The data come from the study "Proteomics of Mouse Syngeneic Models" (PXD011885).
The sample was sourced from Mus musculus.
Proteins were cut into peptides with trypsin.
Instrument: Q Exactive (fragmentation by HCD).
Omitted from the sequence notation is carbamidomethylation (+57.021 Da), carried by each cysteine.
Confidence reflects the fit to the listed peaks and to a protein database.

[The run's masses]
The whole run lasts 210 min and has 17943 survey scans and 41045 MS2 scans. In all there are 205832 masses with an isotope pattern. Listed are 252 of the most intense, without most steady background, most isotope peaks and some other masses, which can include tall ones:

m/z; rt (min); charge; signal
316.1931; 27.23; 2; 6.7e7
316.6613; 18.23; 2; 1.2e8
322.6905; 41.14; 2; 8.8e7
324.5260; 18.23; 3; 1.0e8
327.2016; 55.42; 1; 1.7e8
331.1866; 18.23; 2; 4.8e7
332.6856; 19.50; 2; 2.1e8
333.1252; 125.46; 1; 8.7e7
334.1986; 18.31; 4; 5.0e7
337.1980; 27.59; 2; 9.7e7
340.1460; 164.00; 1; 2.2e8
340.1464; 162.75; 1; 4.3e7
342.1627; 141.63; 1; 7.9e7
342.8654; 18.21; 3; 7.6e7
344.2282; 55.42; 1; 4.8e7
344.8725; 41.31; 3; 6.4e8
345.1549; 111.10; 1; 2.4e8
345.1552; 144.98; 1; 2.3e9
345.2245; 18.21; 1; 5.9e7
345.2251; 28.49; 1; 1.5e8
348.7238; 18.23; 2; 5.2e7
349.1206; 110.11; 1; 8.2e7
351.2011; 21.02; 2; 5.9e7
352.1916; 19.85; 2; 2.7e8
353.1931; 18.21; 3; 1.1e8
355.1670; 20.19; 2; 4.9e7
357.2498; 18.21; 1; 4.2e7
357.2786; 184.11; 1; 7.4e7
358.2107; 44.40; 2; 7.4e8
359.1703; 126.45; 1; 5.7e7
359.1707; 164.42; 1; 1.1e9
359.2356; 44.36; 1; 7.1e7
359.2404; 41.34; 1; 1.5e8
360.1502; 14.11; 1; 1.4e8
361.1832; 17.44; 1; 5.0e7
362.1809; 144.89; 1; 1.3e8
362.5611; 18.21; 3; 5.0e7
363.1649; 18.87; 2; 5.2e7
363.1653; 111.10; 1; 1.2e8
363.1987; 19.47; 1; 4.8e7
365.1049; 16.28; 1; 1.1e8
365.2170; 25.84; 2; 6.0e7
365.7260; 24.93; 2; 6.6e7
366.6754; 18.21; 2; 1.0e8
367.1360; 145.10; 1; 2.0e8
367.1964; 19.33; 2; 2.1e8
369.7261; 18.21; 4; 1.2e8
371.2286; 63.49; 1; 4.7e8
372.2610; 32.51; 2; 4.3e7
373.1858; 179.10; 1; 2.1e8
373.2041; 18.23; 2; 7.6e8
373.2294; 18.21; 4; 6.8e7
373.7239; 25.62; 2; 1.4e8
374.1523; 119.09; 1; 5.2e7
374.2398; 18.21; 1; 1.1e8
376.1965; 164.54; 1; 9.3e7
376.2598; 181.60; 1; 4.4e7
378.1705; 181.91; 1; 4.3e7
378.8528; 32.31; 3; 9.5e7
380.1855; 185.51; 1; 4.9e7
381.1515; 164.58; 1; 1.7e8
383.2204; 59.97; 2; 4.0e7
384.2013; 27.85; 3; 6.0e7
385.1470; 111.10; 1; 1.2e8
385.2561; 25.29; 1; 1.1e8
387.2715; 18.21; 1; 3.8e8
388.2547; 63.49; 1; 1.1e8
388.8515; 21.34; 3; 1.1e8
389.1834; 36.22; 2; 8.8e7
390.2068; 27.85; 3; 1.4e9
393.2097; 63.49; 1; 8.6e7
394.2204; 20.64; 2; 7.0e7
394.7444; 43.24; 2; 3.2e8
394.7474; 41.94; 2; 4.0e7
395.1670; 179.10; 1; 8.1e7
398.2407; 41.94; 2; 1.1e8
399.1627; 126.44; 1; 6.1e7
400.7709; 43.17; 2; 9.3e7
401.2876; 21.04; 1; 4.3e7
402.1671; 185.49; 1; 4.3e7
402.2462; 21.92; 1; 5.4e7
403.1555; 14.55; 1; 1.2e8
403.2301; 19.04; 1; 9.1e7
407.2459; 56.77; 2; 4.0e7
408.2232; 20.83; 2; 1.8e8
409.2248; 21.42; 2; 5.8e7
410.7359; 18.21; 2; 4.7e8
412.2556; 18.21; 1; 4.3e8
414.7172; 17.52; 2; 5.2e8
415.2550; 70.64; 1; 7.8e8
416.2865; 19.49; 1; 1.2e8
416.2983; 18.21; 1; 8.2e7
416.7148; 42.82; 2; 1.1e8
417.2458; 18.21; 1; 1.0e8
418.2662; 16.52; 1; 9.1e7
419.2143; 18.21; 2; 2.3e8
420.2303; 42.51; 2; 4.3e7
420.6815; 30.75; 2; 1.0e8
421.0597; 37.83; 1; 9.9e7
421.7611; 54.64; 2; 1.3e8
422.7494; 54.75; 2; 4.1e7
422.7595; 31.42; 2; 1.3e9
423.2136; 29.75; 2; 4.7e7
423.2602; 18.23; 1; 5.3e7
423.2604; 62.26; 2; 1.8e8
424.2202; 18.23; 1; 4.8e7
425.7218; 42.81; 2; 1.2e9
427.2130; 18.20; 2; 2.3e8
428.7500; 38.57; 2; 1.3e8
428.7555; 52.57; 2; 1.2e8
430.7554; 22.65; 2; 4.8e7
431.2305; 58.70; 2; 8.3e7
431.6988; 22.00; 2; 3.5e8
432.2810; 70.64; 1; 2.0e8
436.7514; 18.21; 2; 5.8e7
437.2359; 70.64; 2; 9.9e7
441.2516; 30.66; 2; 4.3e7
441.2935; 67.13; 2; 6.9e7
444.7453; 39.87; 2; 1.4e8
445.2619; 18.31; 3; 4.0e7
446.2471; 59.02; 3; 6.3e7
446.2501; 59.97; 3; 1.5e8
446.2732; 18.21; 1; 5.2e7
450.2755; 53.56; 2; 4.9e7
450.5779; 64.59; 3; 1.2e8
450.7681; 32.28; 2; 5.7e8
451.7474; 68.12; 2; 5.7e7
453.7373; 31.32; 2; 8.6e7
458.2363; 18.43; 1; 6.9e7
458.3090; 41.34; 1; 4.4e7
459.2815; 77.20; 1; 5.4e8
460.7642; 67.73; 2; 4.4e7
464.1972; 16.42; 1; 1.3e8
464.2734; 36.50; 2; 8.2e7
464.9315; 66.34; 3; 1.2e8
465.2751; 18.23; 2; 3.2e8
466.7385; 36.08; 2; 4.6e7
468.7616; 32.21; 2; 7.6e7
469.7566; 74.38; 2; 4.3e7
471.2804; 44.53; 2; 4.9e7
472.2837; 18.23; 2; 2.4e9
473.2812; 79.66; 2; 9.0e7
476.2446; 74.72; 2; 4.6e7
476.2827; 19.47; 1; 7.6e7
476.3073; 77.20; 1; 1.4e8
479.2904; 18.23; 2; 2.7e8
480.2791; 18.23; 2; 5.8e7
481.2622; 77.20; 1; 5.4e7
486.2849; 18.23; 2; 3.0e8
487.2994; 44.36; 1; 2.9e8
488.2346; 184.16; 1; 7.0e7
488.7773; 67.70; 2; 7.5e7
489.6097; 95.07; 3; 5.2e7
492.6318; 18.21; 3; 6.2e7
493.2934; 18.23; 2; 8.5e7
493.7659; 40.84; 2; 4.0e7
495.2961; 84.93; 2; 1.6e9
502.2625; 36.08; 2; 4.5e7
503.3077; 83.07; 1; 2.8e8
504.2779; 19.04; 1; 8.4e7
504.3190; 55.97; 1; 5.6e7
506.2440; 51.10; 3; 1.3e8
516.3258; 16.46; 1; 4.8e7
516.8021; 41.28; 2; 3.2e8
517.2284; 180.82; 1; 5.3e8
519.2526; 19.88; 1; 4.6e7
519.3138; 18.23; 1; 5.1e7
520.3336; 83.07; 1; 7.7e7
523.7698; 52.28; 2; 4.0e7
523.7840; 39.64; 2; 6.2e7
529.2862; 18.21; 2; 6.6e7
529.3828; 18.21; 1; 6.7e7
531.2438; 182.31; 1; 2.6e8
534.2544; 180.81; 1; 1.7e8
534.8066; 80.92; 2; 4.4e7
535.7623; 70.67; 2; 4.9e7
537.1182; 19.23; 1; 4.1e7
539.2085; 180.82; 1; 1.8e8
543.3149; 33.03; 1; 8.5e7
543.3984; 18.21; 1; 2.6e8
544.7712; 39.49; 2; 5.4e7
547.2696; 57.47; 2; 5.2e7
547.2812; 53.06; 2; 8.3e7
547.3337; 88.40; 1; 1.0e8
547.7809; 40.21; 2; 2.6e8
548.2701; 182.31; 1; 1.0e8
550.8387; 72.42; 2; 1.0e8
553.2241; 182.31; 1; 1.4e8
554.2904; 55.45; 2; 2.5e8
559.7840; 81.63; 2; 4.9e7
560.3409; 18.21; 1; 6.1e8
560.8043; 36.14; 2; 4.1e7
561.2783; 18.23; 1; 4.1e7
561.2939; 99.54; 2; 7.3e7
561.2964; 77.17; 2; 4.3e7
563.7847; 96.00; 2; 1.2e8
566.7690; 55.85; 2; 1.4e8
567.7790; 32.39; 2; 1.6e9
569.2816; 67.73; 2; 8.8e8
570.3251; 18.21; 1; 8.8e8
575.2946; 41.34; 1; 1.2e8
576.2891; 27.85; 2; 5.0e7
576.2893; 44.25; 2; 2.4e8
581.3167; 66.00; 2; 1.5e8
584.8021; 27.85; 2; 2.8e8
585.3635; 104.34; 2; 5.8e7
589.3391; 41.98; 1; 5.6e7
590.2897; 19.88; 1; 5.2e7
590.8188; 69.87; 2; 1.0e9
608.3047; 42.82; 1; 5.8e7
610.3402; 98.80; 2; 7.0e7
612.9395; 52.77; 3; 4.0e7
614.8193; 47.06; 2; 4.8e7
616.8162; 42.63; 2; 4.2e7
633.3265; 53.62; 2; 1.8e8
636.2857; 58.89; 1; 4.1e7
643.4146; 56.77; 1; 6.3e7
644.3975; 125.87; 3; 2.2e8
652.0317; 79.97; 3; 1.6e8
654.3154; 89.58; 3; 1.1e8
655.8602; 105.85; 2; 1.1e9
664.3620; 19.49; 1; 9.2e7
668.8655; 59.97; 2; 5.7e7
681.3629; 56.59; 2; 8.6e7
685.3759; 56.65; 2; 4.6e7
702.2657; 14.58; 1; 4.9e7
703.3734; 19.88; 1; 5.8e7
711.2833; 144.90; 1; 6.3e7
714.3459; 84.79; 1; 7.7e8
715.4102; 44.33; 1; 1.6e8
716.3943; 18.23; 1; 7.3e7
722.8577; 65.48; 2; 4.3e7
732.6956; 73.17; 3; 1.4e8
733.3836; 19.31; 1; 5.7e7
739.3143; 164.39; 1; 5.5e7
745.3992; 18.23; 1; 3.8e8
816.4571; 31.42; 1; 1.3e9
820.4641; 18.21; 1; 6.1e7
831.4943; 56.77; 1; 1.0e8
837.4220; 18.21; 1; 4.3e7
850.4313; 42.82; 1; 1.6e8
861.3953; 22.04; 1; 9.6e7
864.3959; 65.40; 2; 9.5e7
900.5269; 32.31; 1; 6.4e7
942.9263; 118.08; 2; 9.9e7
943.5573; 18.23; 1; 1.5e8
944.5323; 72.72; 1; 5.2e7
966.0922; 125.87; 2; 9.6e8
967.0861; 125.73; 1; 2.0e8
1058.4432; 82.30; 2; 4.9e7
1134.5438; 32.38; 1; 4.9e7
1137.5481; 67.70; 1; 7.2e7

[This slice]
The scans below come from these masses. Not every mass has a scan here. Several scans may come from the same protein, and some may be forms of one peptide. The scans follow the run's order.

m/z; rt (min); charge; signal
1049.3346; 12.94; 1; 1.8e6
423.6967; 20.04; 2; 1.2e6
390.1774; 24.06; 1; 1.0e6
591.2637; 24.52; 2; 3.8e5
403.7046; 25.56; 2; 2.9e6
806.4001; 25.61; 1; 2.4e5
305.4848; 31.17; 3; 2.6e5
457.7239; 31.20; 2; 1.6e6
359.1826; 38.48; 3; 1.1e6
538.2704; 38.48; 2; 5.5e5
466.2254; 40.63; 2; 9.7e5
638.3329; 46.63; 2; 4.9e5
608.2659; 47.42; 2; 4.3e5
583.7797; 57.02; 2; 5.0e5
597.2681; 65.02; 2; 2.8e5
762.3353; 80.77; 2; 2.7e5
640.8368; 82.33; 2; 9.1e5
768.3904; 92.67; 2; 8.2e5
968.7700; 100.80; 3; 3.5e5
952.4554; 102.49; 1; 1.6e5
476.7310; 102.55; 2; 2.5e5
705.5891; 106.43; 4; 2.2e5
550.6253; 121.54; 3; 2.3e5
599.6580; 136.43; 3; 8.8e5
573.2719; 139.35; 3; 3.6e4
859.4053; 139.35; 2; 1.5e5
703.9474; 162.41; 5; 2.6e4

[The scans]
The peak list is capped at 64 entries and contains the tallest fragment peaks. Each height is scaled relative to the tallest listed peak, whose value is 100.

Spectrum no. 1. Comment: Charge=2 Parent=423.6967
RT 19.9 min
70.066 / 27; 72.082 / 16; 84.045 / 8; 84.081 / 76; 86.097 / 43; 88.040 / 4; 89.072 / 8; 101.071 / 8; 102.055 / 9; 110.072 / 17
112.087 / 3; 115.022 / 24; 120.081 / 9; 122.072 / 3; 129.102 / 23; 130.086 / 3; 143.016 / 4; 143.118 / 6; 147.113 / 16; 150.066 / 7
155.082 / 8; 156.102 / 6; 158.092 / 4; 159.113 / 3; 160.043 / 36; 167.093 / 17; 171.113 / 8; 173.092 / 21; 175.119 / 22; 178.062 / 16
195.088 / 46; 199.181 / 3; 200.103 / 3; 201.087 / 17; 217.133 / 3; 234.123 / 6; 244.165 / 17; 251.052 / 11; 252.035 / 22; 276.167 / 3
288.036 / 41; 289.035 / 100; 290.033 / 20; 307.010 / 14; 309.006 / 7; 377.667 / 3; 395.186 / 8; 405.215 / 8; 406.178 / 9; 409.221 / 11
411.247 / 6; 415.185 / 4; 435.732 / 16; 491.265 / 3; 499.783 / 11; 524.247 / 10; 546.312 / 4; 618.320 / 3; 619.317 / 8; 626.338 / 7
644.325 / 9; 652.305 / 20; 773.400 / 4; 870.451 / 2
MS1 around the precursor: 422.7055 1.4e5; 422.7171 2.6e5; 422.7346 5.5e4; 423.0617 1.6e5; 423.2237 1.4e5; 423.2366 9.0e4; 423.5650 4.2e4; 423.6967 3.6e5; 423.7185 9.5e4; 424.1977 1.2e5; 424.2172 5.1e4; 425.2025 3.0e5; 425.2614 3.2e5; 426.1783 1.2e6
Fragment annotation: 175.119 [y1+ +R], 409.221 [y3+ +FS], 524.247 [y4+ +D], 652.305 [y5+ +Q], 395.186 [y6++ +H], 195.088 [b2+ +GH], 158.092 [y1-NH3+], 167.093 [a2+], 415.185 [prec-NH3++], 84.045 [Q-NH3 immonium], 88.040 [D immonium], 101.071 [Q immonium], 110.072 [H immonium], 112.087 [R-NH3 immonium], 120.081 [F immonium]
ID: GHQDFSR (0.98)
Source protein: Cytoskeleton-associated protein 4 (Ckap4, Q8BMK4)

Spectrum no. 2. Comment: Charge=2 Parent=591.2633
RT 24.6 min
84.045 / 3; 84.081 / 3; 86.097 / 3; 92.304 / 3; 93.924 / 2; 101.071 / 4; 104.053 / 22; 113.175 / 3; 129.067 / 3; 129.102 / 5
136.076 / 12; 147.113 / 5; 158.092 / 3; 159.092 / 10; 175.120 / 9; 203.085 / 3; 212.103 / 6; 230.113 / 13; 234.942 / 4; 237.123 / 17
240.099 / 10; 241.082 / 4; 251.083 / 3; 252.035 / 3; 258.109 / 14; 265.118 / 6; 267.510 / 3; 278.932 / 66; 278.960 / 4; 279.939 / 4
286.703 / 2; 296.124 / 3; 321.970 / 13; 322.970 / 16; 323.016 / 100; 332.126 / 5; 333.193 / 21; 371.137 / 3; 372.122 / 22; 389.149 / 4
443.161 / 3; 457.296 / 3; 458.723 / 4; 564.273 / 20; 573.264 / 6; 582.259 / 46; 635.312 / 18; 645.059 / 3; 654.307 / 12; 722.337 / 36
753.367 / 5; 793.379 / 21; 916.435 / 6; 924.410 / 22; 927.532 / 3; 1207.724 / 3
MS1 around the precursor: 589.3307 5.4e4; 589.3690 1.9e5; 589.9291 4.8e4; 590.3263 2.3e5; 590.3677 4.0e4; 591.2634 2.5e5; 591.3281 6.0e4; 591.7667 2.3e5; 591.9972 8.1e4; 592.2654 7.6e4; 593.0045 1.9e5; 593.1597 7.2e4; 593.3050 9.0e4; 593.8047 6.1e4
Fragment annotation: 175.120 [y1+ +R], 564.273 [y5+], 635.312 [y6+ +A], 722.337 [y7+ +S], 793.379 [y8+ +A], 924.410 [y9+ +M], 258.109 [b2+ +QE], 389.149 [b3+ +M], 158.092 [y1-NH3+], 240.099 [b2-H2O+], 241.082 [b2-NH3+], 371.137 [b3-H2O+], 372.122 [b3-NH3+], 443.161 [b4-NH3+], 101.071 [a1+], 230.113 [a2+], 582.259 [prec-H2O++], 203.085 [MA internal], 332.126 [EMA internal], 84.045 [E-H2O immonium], 104.053 [M immonium]
ID: QEMASASSSQR (0.99)
Source protein: Heterogeneous nuclear ribonucleoprotein A1 (Hnrnpa1, P49312)

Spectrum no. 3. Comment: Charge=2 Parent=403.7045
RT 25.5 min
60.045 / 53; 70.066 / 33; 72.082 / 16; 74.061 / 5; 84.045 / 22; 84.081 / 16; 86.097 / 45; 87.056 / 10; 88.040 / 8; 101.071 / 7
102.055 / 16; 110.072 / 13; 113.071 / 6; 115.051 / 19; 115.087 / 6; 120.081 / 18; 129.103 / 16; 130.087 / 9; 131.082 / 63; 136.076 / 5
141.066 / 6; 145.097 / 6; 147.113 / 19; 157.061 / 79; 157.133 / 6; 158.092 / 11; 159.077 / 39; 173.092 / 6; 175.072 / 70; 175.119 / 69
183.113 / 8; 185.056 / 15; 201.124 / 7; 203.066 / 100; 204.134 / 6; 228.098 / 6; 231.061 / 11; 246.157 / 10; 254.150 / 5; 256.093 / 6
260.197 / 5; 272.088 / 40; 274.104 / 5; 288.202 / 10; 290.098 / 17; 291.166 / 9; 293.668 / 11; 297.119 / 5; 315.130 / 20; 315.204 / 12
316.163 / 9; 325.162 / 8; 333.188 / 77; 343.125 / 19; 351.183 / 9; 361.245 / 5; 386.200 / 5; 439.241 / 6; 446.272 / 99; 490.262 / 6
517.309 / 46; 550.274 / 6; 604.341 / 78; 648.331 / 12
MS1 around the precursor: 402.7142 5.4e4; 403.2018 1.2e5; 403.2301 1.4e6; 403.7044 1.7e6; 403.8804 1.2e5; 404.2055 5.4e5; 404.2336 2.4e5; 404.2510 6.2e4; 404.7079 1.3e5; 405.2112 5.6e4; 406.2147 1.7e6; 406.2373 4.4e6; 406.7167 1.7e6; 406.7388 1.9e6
Fragment annotation: 175.119 [y1+ +R], 246.157 [y2+ +A], 333.188 [y3+ +S], 446.272 [y4+ +L], 517.309 [y5+ +A], 604.341 [y6+ +S], 203.066 [b2+ +SD], 290.098 [b3+ +S], 158.092 [y1-NH3+], 316.163 [y3-NH3+], 293.668 [y6-H2O++], 351.183 [y7-H2O++], 185.056 [b2-H2O+], 272.088 [b3-H2O+], 343.125 [b4-H2O+], 60.045 [a1+], 175.072 [a2+], 131.082 [SA-CO internal], 141.066 [SA-H2O internal], 159.077 [SA internal], 183.113 [LS-H2O internal], 201.124 [LS internal], 256.093 [DSA-H2O internal], 274.104 [DSA internal], 86.097 [L/I immonium], 88.040 [D immonium]
ID: SDSALSAR (0.99)
Source protein: DNA topoisomerase 2-alpha (Top2a, Q01320)

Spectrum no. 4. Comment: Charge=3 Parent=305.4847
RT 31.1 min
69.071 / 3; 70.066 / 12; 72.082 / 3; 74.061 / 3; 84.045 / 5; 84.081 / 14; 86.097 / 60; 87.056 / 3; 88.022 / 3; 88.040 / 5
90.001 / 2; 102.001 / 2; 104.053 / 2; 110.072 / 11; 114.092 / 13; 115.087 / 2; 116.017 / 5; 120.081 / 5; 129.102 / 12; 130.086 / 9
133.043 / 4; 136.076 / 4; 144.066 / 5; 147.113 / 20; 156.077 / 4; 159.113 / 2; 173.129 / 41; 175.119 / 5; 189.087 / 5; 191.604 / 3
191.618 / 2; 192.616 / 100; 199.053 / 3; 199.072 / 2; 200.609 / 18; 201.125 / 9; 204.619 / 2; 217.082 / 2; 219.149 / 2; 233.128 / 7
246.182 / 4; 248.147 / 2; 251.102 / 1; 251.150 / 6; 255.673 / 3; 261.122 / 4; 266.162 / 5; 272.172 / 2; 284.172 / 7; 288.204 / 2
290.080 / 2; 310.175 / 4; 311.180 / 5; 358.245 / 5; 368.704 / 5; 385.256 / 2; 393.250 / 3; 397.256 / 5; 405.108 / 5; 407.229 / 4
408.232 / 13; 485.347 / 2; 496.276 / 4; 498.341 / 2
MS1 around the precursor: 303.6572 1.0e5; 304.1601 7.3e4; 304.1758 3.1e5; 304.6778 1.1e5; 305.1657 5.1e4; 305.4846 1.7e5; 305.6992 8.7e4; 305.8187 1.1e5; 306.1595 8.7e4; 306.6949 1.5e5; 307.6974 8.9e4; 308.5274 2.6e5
Fragment annotation: 147.113 [y1+ +K], 74.061 [y1++], 284.172 [y2+ +H], 397.256 [y3+ +L], 255.673 [y4++ +I], 290.080 [b2+ +CE], 405.108 [b3+ +D], 129.102 [y1-H2O+], 130.086 [y1-NH3+], 266.162 [y2-H2O+], 368.704 [y6-H2O++], 133.043 [a1+], 84.045 [E-H2O immonium], 84.081 [K-NH3 immonium], 86.097 [L/I immonium], 88.040 [D immonium], 110.072 [H immonium]
ID: CEDILHK (0.99)
Source protein: Tyrosine-protein kinase BAZ1B (Baz1b, Q9Z277)

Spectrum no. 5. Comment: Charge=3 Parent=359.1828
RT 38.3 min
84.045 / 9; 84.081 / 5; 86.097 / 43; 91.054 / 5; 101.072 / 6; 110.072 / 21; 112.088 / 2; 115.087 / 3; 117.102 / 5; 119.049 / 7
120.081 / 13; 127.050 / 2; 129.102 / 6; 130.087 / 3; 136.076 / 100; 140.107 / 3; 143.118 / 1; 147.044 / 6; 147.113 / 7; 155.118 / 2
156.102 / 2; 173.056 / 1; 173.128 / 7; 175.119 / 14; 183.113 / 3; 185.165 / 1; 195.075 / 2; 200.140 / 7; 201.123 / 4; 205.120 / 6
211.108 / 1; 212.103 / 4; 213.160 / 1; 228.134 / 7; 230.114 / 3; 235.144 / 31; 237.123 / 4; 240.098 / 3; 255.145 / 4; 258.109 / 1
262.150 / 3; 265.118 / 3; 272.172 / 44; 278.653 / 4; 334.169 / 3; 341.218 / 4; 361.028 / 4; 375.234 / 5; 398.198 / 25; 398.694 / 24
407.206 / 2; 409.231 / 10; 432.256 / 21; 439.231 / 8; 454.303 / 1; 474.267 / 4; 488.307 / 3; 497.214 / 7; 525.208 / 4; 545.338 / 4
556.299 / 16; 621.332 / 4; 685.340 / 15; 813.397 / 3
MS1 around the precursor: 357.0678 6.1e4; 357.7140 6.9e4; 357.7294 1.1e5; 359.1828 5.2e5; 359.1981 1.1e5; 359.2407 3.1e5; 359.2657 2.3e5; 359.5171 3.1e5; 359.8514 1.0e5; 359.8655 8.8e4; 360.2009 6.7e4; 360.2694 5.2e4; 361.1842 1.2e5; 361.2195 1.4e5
Fragment annotation: 175.119 [y1+ +R], 272.172 [y2+ +P], 409.231 [y3+ +H], 205.120 [y3++], 556.299 [y4+ +F], 278.653 [y4++], 685.340 [y5+ +E], 813.397 [y6+ +Q], 407.206 [y6++], 255.145 [y2-NH3+], 334.169 [y5-H2O++], 398.198 [y6-H2O++], 398.694 [y6-NH3++], 235.144 [a2+], 200.140 [VQ-CO internal], 228.134 [VQ internal], 230.114 [QE-CO internal], 240.098 [QE-H2O internal], 258.109 [QE internal], 84.045 [E-H2O immonium], 101.072 [Q immonium], 110.072 [H immonium], 112.088 [R-NH3 immonium], 120.081 [F immonium], 136.076 [Y immonium]
ID: YVQEFHPR (0.99)
Source protein: Protein SCO2 homolog, mitochondrial (Sco2, Q8VCL2)

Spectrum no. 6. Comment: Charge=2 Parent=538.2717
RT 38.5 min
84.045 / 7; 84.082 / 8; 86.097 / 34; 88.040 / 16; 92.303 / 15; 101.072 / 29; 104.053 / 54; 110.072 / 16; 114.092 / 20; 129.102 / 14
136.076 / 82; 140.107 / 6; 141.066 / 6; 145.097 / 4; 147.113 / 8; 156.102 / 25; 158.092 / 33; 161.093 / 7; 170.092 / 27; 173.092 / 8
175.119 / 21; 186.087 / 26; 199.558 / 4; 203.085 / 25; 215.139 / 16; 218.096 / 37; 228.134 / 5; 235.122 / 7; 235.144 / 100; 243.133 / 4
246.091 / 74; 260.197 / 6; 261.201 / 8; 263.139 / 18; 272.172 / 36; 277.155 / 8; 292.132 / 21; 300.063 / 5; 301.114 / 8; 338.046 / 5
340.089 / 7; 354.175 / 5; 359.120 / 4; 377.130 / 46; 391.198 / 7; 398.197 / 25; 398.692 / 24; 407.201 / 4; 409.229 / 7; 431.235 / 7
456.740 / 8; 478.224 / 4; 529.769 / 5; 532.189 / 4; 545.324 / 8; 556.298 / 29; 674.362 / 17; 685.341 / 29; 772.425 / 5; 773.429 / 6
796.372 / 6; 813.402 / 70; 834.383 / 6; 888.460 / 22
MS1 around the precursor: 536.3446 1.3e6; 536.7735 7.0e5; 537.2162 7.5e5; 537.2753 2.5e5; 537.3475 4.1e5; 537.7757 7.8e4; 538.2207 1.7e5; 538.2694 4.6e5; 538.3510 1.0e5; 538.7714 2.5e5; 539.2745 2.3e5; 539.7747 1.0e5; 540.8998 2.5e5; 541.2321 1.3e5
The same neutral mass as scan 5, at another charge and at about the same time. Recurring here: scan 5's y1+, y2+, y3+, y4+, y5+, y6+ and y6++.
Fragment annotation: 175.119 [y1+ +R], 272.172 [y2+ +P], 409.229 [y3+ +H], 556.298 [y4+ +F], 685.341 [y5+ +E], 813.402 [y6+ +Q], 407.201 [y6++], 456.740 [y7++ +V], 263.139 [b2+ +YV], 391.198 [b3+ +Q], 158.092 [y1-NH3+], 796.372 [y6-NH3+], 398.197 [y6-H2O++], 398.692 [y6-NH3++], 235.144 [a2+], 228.134 [VQ internal], 84.045 [E-H2O immonium], 101.072 [Q immonium], 110.072 [H immonium], 136.076 [Y immonium]
ID: YVQEFHPR (0.99)
Source protein: Protein SCO2 homolog, mitochondrial (Sco2, Q8VCL2)

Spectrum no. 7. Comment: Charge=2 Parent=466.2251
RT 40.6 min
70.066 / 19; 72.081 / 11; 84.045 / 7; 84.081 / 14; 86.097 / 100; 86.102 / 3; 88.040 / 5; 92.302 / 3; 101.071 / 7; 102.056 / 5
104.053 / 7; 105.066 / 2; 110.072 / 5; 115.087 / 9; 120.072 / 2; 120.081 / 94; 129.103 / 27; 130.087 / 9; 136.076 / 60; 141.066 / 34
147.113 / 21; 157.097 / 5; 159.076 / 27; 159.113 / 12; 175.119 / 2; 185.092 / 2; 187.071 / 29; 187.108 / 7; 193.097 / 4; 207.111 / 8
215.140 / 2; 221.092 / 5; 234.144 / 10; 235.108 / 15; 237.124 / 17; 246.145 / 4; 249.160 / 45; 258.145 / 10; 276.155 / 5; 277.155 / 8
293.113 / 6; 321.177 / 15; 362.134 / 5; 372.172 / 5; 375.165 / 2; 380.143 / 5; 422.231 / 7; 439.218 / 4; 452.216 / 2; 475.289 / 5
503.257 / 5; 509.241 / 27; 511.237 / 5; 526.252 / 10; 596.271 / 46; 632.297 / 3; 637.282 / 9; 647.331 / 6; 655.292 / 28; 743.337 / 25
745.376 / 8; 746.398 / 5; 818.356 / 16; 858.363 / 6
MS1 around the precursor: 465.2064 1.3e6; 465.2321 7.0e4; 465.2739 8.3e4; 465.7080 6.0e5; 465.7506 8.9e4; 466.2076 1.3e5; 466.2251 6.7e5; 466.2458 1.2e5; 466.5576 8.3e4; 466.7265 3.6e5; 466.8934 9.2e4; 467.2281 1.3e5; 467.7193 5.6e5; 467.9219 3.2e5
Fragment annotation: 147.113 [y1+ +K], 276.155 [y2+ +E], 439.218 [y3+ +Y], 526.252 [y4+ +S], 655.292 [y5+ +E], 818.356 [y6+ +Y], 277.155 [b2+ +LY], 129.103 [y1-H2O+], 130.087 [y1-NH3+], 258.145 [y2-H2O+], 637.282 [y5-H2O+], 249.160 [a2+], 362.134 [YES-H2O internal], 380.143 [YES internal], 84.045 [E-H2O immonium], 84.081 [K-NH3 immonium], 86.097 [L/I immonium], 102.056 [E immonium], 136.076 [Y immonium]
ID: LYESYEK (0.99)
Source protein: Ribonucleoside-diphosphate reductase large subunit (Rrm1, P07742)

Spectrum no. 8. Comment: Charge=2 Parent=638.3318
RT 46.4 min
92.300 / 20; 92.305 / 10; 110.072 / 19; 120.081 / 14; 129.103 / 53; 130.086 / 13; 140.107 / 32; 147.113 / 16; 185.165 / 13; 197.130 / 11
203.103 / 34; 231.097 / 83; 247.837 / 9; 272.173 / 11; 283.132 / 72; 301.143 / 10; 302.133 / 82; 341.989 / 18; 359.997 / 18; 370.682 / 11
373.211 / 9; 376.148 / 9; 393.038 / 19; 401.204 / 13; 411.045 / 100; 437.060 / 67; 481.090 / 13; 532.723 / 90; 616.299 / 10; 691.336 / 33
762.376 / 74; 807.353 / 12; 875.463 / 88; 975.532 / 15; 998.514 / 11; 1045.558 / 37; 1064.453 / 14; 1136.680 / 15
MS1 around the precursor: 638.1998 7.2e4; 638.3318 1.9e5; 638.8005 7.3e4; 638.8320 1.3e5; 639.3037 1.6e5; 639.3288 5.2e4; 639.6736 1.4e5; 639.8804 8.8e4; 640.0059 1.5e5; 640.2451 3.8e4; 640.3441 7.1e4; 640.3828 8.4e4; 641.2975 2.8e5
Fragment annotation: 691.336 [y6+], 762.376 [y7+ +A], 875.463 [y8+ +L], 1045.558 [y10+ +AV], 231.097 [b2+ +TE], 302.133 [b3+ +A], 401.204 [b4+ +V], 203.103 [a2+], 373.211 [a4+]
ID: TEAVLAENTTAR (0.90)
Source protein: Proliferation marker protein Ki-67 (Mki67, E9PVX6)

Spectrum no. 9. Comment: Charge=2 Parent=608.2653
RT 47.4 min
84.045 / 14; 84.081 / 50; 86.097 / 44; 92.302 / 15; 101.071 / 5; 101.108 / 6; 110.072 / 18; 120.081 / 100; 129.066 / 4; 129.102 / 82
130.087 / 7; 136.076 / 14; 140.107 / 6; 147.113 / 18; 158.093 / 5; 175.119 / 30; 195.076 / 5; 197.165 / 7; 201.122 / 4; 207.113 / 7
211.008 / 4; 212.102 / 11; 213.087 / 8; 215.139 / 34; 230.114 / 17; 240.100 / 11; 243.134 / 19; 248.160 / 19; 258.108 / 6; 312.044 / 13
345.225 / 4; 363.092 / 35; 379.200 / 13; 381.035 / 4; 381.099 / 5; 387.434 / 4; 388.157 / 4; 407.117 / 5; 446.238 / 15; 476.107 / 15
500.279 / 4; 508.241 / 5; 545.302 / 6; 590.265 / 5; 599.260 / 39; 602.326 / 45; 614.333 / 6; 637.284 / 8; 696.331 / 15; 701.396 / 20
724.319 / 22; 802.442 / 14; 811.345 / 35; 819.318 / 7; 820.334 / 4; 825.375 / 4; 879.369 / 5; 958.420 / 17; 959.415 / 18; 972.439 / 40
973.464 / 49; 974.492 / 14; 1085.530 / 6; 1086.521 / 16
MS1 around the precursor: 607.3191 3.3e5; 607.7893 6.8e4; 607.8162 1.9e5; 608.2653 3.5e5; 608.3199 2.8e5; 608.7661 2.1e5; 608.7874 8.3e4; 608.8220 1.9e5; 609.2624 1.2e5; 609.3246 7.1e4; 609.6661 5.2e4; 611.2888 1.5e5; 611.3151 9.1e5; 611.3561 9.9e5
Fragment annotation: 147.113 [y1+ +K], 248.160 [y2+ +T], 379.200 [y3+ +M], 508.241 [y4+ +E], 637.284 [y5+ +E], 724.319 [y6+ +S], 811.345 [y7+ +S], 958.420 [y8+ +F], 258.108 [b2+ +QE], 129.102 [y1-H2O+], 130.087 [y1-NH3+], 240.100 [b2-H2O+], 388.157 [b3-NH3+], 819.318 [b7-H2O+], 101.071 [a1+], 230.114 [a2+], 599.260 [prec-H2O++], 84.045 [E-H2O immonium], 84.081 [K-NH3 immonium], 101.108 [K immonium], 120.081 [F immonium]
ID: QEFSSEEMTK (0.99)
Source protein: Vascular cell adhesion protein 1 (Vcam1, P29533)
Likely also present: LEGNTVGVEAAR (2+, m/z 608.32): 175.119 [y1+], 243.134 [b2+], 446.238 [y4+], 545.302 [y5+], 602.326 [y6+], 701.396 [y7+], 802.442 [y8+]

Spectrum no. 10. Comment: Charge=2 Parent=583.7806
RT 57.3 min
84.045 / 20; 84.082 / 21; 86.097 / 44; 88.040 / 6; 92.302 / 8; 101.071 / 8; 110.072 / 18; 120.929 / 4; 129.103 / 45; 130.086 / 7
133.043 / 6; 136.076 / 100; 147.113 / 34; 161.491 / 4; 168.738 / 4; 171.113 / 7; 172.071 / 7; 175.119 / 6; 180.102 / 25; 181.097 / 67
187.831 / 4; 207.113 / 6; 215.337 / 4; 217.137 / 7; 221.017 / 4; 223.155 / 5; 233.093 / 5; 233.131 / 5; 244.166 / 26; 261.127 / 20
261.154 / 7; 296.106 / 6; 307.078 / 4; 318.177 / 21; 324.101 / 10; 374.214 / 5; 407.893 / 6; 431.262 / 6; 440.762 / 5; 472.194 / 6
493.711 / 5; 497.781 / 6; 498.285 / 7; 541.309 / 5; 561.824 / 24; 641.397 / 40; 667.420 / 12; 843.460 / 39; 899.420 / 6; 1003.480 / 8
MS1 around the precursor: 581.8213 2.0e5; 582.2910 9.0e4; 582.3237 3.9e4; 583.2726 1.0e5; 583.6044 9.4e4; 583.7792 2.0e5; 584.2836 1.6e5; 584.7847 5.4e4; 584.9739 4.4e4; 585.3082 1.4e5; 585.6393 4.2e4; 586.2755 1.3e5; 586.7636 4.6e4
Fragment annotation: 147.113 [y1+ +K], 261.154 [y2+ +N], 318.177 [y3+ +G], 431.262 [y4+ +I], 641.397 [y6+ +PL], 843.460 [y8+ +SD], 1003.480 [y9+ +C], 324.101 [b2+ +YC], 129.103 [y1-H2O+], 130.086 [y1-NH3+], 296.106 [a2+], 171.113 [IG internal], 172.071 [GN internal], 84.082 [K-NH3 immonium], 86.097 [L/I immonium], 88.040 [D immonium], 133.043 [C(cam) immonium], 136.076 [Y immonium]
ID: YCSDPLIGNK (0.99)
Source protein: Proliferation marker protein Ki-67 (Mki67, E9PVX6)

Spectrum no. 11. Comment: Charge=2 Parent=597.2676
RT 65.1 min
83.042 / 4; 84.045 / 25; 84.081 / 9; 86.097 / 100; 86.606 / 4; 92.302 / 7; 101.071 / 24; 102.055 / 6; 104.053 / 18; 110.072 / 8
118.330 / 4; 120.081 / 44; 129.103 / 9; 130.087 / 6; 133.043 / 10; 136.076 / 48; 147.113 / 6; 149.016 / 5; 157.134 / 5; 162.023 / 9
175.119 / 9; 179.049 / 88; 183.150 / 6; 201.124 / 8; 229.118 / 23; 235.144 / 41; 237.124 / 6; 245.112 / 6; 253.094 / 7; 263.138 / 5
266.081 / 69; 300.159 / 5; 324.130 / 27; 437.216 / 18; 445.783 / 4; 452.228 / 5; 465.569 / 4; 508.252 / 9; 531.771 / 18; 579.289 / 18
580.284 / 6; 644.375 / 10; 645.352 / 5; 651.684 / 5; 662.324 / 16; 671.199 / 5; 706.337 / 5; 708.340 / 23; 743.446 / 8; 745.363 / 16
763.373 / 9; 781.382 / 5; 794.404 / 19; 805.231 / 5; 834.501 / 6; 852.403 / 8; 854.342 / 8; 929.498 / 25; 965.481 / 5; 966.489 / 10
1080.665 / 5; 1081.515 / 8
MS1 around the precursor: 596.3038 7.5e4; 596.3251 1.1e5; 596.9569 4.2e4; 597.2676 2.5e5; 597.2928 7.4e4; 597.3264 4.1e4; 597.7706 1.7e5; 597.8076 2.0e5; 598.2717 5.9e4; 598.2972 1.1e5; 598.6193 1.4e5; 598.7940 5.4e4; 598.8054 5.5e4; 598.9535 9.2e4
Fragment annotation: 179.049 [y1+ +C], 266.081 [y2+ +S], 253.094 [b2+ +DH], 324.130 [b3+ +A], 437.216 [b4+ +I], 508.252 [b5+ +A], 579.289 [b6+ +A], 781.382 [b8+ +TT], 662.324 [b7-H2O+], 763.373 [b8-H2O+], 86.097 [L/I immonium], 110.072 [H immonium], 120.081 [F immonium], 133.043 [C(cam) immonium]
ID: DHAIAATTFSC (0.99)
Source protein: Myeloid-associated differentiation marker (Myadm, O35682)

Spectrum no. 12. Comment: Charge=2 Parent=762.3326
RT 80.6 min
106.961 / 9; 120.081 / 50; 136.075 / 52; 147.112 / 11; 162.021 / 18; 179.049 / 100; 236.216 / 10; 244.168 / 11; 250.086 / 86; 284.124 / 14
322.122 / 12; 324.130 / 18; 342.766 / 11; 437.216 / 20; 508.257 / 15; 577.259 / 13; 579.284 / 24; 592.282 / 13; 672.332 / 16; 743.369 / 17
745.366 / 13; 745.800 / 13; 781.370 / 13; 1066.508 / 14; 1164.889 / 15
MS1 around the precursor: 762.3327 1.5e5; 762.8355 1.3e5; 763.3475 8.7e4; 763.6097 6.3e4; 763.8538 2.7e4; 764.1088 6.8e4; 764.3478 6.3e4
Relative to scan 11, the neutral mass is about 330.13 Da heavier. Recurring here: that scan's b3+, b4+, b5+, b6+ and y1+.
Fragment annotation: 179.049 [y1+ +C], 250.086 [y2+ +A], 324.130 [b3+ +DHA], 437.216 [b4+ +I], 508.257 [b5+ +A], 579.284 [b6+ +A], 120.081 [F immonium]
ID: DHAIAATTFSCVAC (0.99)
Source protein: Myeloid-associated differentiation marker (Myadm, O35682)

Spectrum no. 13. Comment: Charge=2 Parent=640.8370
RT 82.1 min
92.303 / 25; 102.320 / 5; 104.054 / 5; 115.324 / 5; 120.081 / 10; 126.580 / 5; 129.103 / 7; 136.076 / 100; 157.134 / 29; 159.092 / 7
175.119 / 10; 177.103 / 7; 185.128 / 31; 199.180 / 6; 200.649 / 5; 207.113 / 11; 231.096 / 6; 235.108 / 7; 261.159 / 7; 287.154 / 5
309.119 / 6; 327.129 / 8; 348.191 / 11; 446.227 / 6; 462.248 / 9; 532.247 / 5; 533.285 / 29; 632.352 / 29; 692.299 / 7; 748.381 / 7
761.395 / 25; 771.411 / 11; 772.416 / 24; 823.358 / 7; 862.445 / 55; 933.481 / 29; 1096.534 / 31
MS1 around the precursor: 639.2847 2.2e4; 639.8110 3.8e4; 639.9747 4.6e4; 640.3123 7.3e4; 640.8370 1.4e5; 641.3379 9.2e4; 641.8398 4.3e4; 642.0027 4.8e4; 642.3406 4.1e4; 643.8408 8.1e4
Fragment annotation: 175.119 [y1+ +R], 462.248 [y3+ +WT], 533.285 [y4+ +A], 632.352 [y5+ +V], 761.395 [y6+ +E], 862.445 [y7+ +T], 933.481 [y8+ +A], 1096.534 [y9+ +Y], 185.128 [b2+ +LA], 348.191 [b3+ +Y], 748.381 [b7+], 157.134 [a2+], 207.113 [AY-CO internal], 231.096 [TE internal], 235.108 [AY internal], 136.076 [Y immonium], 159.092 [W immonium]
ID: LAYATEVAWTR (0.99)
Source protein: Myeloid-associated differentiation marker (Myadm, O35682)

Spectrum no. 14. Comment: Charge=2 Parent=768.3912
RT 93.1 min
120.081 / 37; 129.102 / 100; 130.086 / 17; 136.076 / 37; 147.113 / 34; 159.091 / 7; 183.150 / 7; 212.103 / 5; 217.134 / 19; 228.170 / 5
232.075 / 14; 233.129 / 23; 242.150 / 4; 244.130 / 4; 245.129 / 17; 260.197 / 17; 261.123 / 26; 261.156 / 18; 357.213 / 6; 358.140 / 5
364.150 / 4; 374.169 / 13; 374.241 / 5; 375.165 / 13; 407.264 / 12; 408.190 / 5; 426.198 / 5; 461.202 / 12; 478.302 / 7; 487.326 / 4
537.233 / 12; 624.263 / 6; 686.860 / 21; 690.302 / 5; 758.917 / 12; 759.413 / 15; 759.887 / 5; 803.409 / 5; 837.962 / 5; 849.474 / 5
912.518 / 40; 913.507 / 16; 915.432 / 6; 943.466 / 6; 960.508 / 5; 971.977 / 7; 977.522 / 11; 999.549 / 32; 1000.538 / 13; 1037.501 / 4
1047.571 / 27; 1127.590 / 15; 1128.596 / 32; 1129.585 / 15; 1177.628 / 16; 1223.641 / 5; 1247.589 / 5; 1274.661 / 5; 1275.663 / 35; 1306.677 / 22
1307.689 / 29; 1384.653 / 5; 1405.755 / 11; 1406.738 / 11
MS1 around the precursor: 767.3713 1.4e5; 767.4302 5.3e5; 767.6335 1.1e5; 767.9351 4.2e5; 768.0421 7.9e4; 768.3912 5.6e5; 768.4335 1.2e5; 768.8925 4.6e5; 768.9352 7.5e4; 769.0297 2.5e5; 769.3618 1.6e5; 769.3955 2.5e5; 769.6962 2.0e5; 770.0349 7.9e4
Fragment annotation: 147.113 [y1+ +K], 261.156 [y2+ +N], 374.241 [y3+ +L], 487.326 [y4+ +L], 912.518 [y8+], 999.549 [y9+ +S], 1128.596 [y10+ +E], 1275.663 [y11+ +F], 686.860 [y12++ +P], 261.123 [b2+ +YP], 408.190 [b3+ +F], 537.233 [b4+ +E], 624.263 [b5+ +S], 129.102 [y1-H2O+], 130.086 [y1-NH3+], 244.130 [y2-NH3+], 357.213 [y3-NH3+], 233.129 [a2+], 759.887 [prec-NH3++], 217.134 [PF-CO internal], 242.150 [QL internal], 245.129 [PF internal], 364.150 [FES internal], 374.169 [PFE internal], 426.198 [PEAQ internal], 461.202 [PFES internal], 120.081 [F immonium], 136.076 [Y immonium]
ID: YPFESPEAQLLNK (0.99)
Source protein: Ribonucleoside-diphosphate reductase large subunit (Rrm1, P07742)
Likely also present: KVESLQEEIAFLK (2+, m/z 767.43): 228.170 [b2+], 260.197 [y2+], 407.264 [y3+], 478.302 [y4+], 849.474 [y7+], 1127.590 [b10+], 1274.661 [b11+], 1405.755 [y12+]

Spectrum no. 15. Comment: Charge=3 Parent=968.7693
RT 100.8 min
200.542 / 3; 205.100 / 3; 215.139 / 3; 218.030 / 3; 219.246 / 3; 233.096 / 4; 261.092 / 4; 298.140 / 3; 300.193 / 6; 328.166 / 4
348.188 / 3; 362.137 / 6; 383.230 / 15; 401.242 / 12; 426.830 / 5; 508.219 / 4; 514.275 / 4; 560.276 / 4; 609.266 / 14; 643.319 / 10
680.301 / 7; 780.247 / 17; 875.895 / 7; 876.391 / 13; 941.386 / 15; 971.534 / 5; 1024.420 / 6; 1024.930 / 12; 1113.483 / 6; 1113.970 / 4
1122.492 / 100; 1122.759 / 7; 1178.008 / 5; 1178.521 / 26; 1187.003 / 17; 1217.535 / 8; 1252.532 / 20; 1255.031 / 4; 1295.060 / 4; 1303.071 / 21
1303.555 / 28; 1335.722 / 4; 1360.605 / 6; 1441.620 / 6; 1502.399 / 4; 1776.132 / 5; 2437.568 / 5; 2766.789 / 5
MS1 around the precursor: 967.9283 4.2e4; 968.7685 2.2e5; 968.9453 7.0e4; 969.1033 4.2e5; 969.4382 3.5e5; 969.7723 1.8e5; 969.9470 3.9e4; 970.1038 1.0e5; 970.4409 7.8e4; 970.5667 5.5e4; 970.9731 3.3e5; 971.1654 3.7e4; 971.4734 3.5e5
Fragment annotation: 348.188 [y4+], 508.219 [y5+ +C], 609.266 [y6+ +T], 680.301 [y7+ +A], 941.386 [y9+ +CT], 1217.535 [y11+ +YL], 1441.620 [y13+ +HS], 1024.420 [y18++], 1122.492 [y20++ +PV], 1187.003 [y21++ +E], 1252.532 [y22++ +M], 1303.071 [y23++ +T], 300.193 [b3+ +SVL], 401.242 [b4+ +T], 1113.483 [y20-H2O++], 1113.970 [y20-NH3++], 1178.008 [y21-H2O++], 383.230 [b4-H2O+], 514.275 [b5-H2O+], 643.319 [b6-H2O+], 205.100 [TM-CO internal], 215.139 [LT internal], 233.096 [TM internal], 261.092 [ME internal], 362.137 [TME internal], 560.276 [PVSFE internal], 1024.930 [y18++ isotope]
ID: SVLTMEPVSFENEHSYLCTATCGSGK (0.90)
Source protein: Vascular cell adhesion protein 1 (Vcam1, P29533)

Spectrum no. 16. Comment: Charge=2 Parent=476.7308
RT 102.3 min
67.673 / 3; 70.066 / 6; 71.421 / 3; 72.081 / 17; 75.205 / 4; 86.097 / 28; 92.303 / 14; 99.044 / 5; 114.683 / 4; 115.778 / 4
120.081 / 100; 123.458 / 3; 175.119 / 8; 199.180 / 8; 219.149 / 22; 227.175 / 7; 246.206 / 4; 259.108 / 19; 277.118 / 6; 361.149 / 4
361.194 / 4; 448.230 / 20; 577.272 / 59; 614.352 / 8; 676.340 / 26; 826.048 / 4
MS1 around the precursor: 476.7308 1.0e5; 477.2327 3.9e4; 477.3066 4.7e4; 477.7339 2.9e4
Fragment annotation: 175.119 [y1+ +R], 361.194 [y2+ +W], 448.230 [y3+ +S], 577.272 [y4+ +E], 676.340 [y5+ +V], 277.118 [b2+ +(+42.01)-SF], 259.108 [b2-H2O+], 72.081 [V immonium], 120.081 [F immonium]
ID: (+42.01)-SFVESWR (0.99)
Source protein: ADP-ribosylation factor-like protein 6-interacting protein 6 (Arl6ip6, Q8BH07)

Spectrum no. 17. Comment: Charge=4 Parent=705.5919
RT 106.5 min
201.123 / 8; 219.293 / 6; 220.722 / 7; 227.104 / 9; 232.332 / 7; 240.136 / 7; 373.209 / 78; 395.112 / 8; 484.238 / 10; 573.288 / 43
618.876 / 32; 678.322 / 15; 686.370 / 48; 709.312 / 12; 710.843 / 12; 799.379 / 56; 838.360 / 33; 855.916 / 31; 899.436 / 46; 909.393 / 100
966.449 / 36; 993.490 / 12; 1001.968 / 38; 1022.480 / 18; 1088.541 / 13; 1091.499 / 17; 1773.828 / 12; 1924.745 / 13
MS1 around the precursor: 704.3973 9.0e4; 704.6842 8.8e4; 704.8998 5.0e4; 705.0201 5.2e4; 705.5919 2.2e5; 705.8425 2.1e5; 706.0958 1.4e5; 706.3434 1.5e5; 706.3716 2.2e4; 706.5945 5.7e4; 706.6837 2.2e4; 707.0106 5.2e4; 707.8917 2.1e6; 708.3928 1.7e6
Fragment annotation: 373.209 [y3+ +PEK], 573.288 [y5+ +AE], 686.370 [y6+ +L], 1088.541 [y10+], 799.379 [y15++], 855.916 [y16++ +L], 899.436 [y17++ +S], 709.312 [b6+], 838.360 [b7+ +E], 909.393 [b8+ +A], 1022.480 [b9+ +L], 966.449 [b18++], 1001.968 [b19++ +A], 484.238 [y4-H2O+], 1091.499 [b10-H2O+], 201.123 [LS internal], 227.104 [EP internal]
ID: ALEHEEEALSLGSVHEAEAMLAEPEK (0.90)
Source protein: GPI-anchor transamidase component PIGS (Pigs, Q6PD26)

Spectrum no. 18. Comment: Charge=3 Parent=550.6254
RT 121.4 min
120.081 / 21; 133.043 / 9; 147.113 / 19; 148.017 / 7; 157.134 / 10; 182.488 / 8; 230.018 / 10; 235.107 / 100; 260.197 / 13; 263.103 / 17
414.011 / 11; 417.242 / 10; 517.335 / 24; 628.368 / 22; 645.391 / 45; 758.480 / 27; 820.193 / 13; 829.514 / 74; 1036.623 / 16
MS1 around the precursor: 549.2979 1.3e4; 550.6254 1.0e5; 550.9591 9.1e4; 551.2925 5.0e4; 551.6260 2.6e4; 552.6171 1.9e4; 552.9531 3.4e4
Fragment annotation: 147.113 [y1+ +K], 260.197 [y2+ +I], 517.335 [y5+ +ASV], 645.391 [y6+ +Q], 758.480 [y7+ +L], 829.514 [y8+ +A], 263.103 [b2+ +DF], 628.368 [y6-NH3+], 235.107 [a2+], 120.081 [F immonium], 133.043 [C(cam) immonium]
ID: DFGECVIALQASVIK (0.99)
Source protein: Tyrosine-protein kinase BAZ1B (Baz1b, Q9Z277)

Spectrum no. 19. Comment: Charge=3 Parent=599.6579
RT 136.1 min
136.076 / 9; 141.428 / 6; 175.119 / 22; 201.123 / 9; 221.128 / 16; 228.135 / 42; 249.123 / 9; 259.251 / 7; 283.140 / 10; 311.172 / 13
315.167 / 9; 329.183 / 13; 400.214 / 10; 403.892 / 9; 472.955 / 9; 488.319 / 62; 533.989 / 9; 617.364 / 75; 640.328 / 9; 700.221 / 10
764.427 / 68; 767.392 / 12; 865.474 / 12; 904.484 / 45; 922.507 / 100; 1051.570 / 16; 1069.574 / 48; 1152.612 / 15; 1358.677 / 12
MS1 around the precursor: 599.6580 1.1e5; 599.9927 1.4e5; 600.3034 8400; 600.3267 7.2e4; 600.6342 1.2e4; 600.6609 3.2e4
Fragment annotation: 175.119 [y1+ +R], 488.319 [y4+ +SLL], 617.364 [y5+ +E], 764.427 [y6+ +F], 865.474 [y7+ +T], 922.507 [y8+ +G], 1069.574 [y9+ +F], 228.135 [b2+ +VQ], 315.167 [b3+ +S], 904.484 [y8-H2O+], 1051.570 [y9-H2O+], 1152.612 [y10-H2O+], 201.123 [SL internal], 221.128 [TF-CO internal], 249.123 [TF internal], 311.172 [QSL-H2O internal], 329.183 [QSL internal]
ID: VQSLQATFGTFESLLR (0.99)
Source protein: Cytoskeleton-associated protein 4 (Ckap4, Q8BMK4)

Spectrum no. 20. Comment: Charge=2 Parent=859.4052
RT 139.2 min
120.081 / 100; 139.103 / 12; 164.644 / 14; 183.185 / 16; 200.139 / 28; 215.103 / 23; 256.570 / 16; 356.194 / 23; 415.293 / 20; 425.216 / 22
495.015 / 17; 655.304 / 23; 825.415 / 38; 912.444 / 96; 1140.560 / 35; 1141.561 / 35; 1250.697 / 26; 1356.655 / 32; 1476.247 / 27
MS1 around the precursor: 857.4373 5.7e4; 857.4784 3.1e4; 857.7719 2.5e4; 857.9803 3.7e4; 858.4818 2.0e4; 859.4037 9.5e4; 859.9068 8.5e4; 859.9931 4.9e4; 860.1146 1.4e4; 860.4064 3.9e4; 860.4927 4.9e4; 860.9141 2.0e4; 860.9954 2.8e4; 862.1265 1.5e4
Fragment annotation: 425.216 [y3+ +MFK], 655.304 [y5+ +TE], 825.415 [y7+ +GL], 912.444 [y8+ +S], 1140.560 [y10+ +DL], 1356.655 [y12+ +SE], 215.103 [b2+ +VD], 120.081 [F immonium], 1141.561 [y10+ isotope]
ID: VDFSEDLSGLTEMFK (0.99)
Source protein: Proliferation marker protein Ki-67 (Mki67, E9PVX6)

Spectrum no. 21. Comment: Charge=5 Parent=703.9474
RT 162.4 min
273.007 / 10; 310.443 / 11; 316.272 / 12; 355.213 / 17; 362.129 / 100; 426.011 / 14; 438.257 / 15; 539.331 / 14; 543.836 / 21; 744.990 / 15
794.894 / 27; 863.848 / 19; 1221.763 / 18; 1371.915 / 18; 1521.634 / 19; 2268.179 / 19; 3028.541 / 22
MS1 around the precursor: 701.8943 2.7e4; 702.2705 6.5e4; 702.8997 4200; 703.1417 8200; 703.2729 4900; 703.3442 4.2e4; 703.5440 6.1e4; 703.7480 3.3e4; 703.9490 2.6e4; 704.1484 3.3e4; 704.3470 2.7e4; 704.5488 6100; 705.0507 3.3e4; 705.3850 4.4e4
Fragment annotation: none
ID: unassigned

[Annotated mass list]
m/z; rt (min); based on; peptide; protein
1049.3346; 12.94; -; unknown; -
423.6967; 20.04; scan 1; GHQDFSR; Ckap4
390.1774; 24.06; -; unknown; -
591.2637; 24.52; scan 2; QEMASASSSQR; Hnrnpa1
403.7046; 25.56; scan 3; SDSALSAR; Top2a
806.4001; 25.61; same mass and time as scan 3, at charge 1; SDSALSAR; Top2a
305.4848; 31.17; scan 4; CEDILHK; Baz1b
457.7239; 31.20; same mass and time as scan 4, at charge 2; CEDILHK; Baz1b
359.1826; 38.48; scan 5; YVQEFHPR; Sco2
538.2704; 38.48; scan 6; YVQEFHPR; Sco2
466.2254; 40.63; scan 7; LYESYEK; Rrm1
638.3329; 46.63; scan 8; TEAVLAENTTAR; Mki67
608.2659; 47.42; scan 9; QEFSSEEMTK; Vcam1
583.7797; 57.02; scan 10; YCSDPLIGNK; Mki67
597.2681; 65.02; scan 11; DHAIAATTFSC; Myadm
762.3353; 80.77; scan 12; DHAIAATTFSCVAC; Myadm
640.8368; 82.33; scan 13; LAYATEVAWTR; Myadm
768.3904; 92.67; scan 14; YPFESPEAQLLNK; Rrm1
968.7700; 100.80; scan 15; SVLTMEPVSFENEHSYLCTATCGSGK; Vcam1
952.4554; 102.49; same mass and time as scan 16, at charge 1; (+42.01)-SFVESWR; Arl6ip6
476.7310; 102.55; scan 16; (+42.01)-SFVESWR; Arl6ip6
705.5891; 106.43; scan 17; ALEHEEEALSLGSVHEAEAMLAEPEK; Pigs
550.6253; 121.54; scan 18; DFGECVIALQASVIK; Baz1b
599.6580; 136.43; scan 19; VQSLQATFGTFESLLR; Ckap4
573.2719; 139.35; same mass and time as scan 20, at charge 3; VDFSEDLSGLTEMFK; Mki67
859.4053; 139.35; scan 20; VDFSEDLSGLTEMFK; Mki67
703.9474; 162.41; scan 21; unknown; -

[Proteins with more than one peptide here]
- Scans 1 and 19: 2 peptides of Cytoskeleton-associated protein 4 (Ckap4, Q8BMK4). These scans cover residues 119-125 and 141-156 of its 575 residues.
- Scans 4 and 18: 2 peptides of Tyrosine-protein kinase BAZ1B (Baz1b, Q9Z277). These scans cover residues 1092-1106 and 1344-1350 of its 1479 residues.
- Scans 7 and 14: 2 peptides of Ribonucleoside-diphosphate reductase large subunit (Rrm1, P07742). These scans cover residues 370-376 and 517-529 of its 792 residues.
- Scans 8, 10 and 20: 3 peptides of Proliferation marker protein Ki-67 (Mki67, E9PVX6). These scans cover residues 686-700, 832-843 and 1687-1696 of its 3177 residues.
- Scans 9 and 15: 2 peptides of Vascular cell adhesion protein 1 (Vcam1, P29533). These scans cover residues 78-103 and 162-171 of its 739 residues.
- Scans 11, 12 and 13: 3 peptides of Myeloid-associated differentiation marker (Myadm, O35682). These scans cover residues 129-153 of its 320 residues.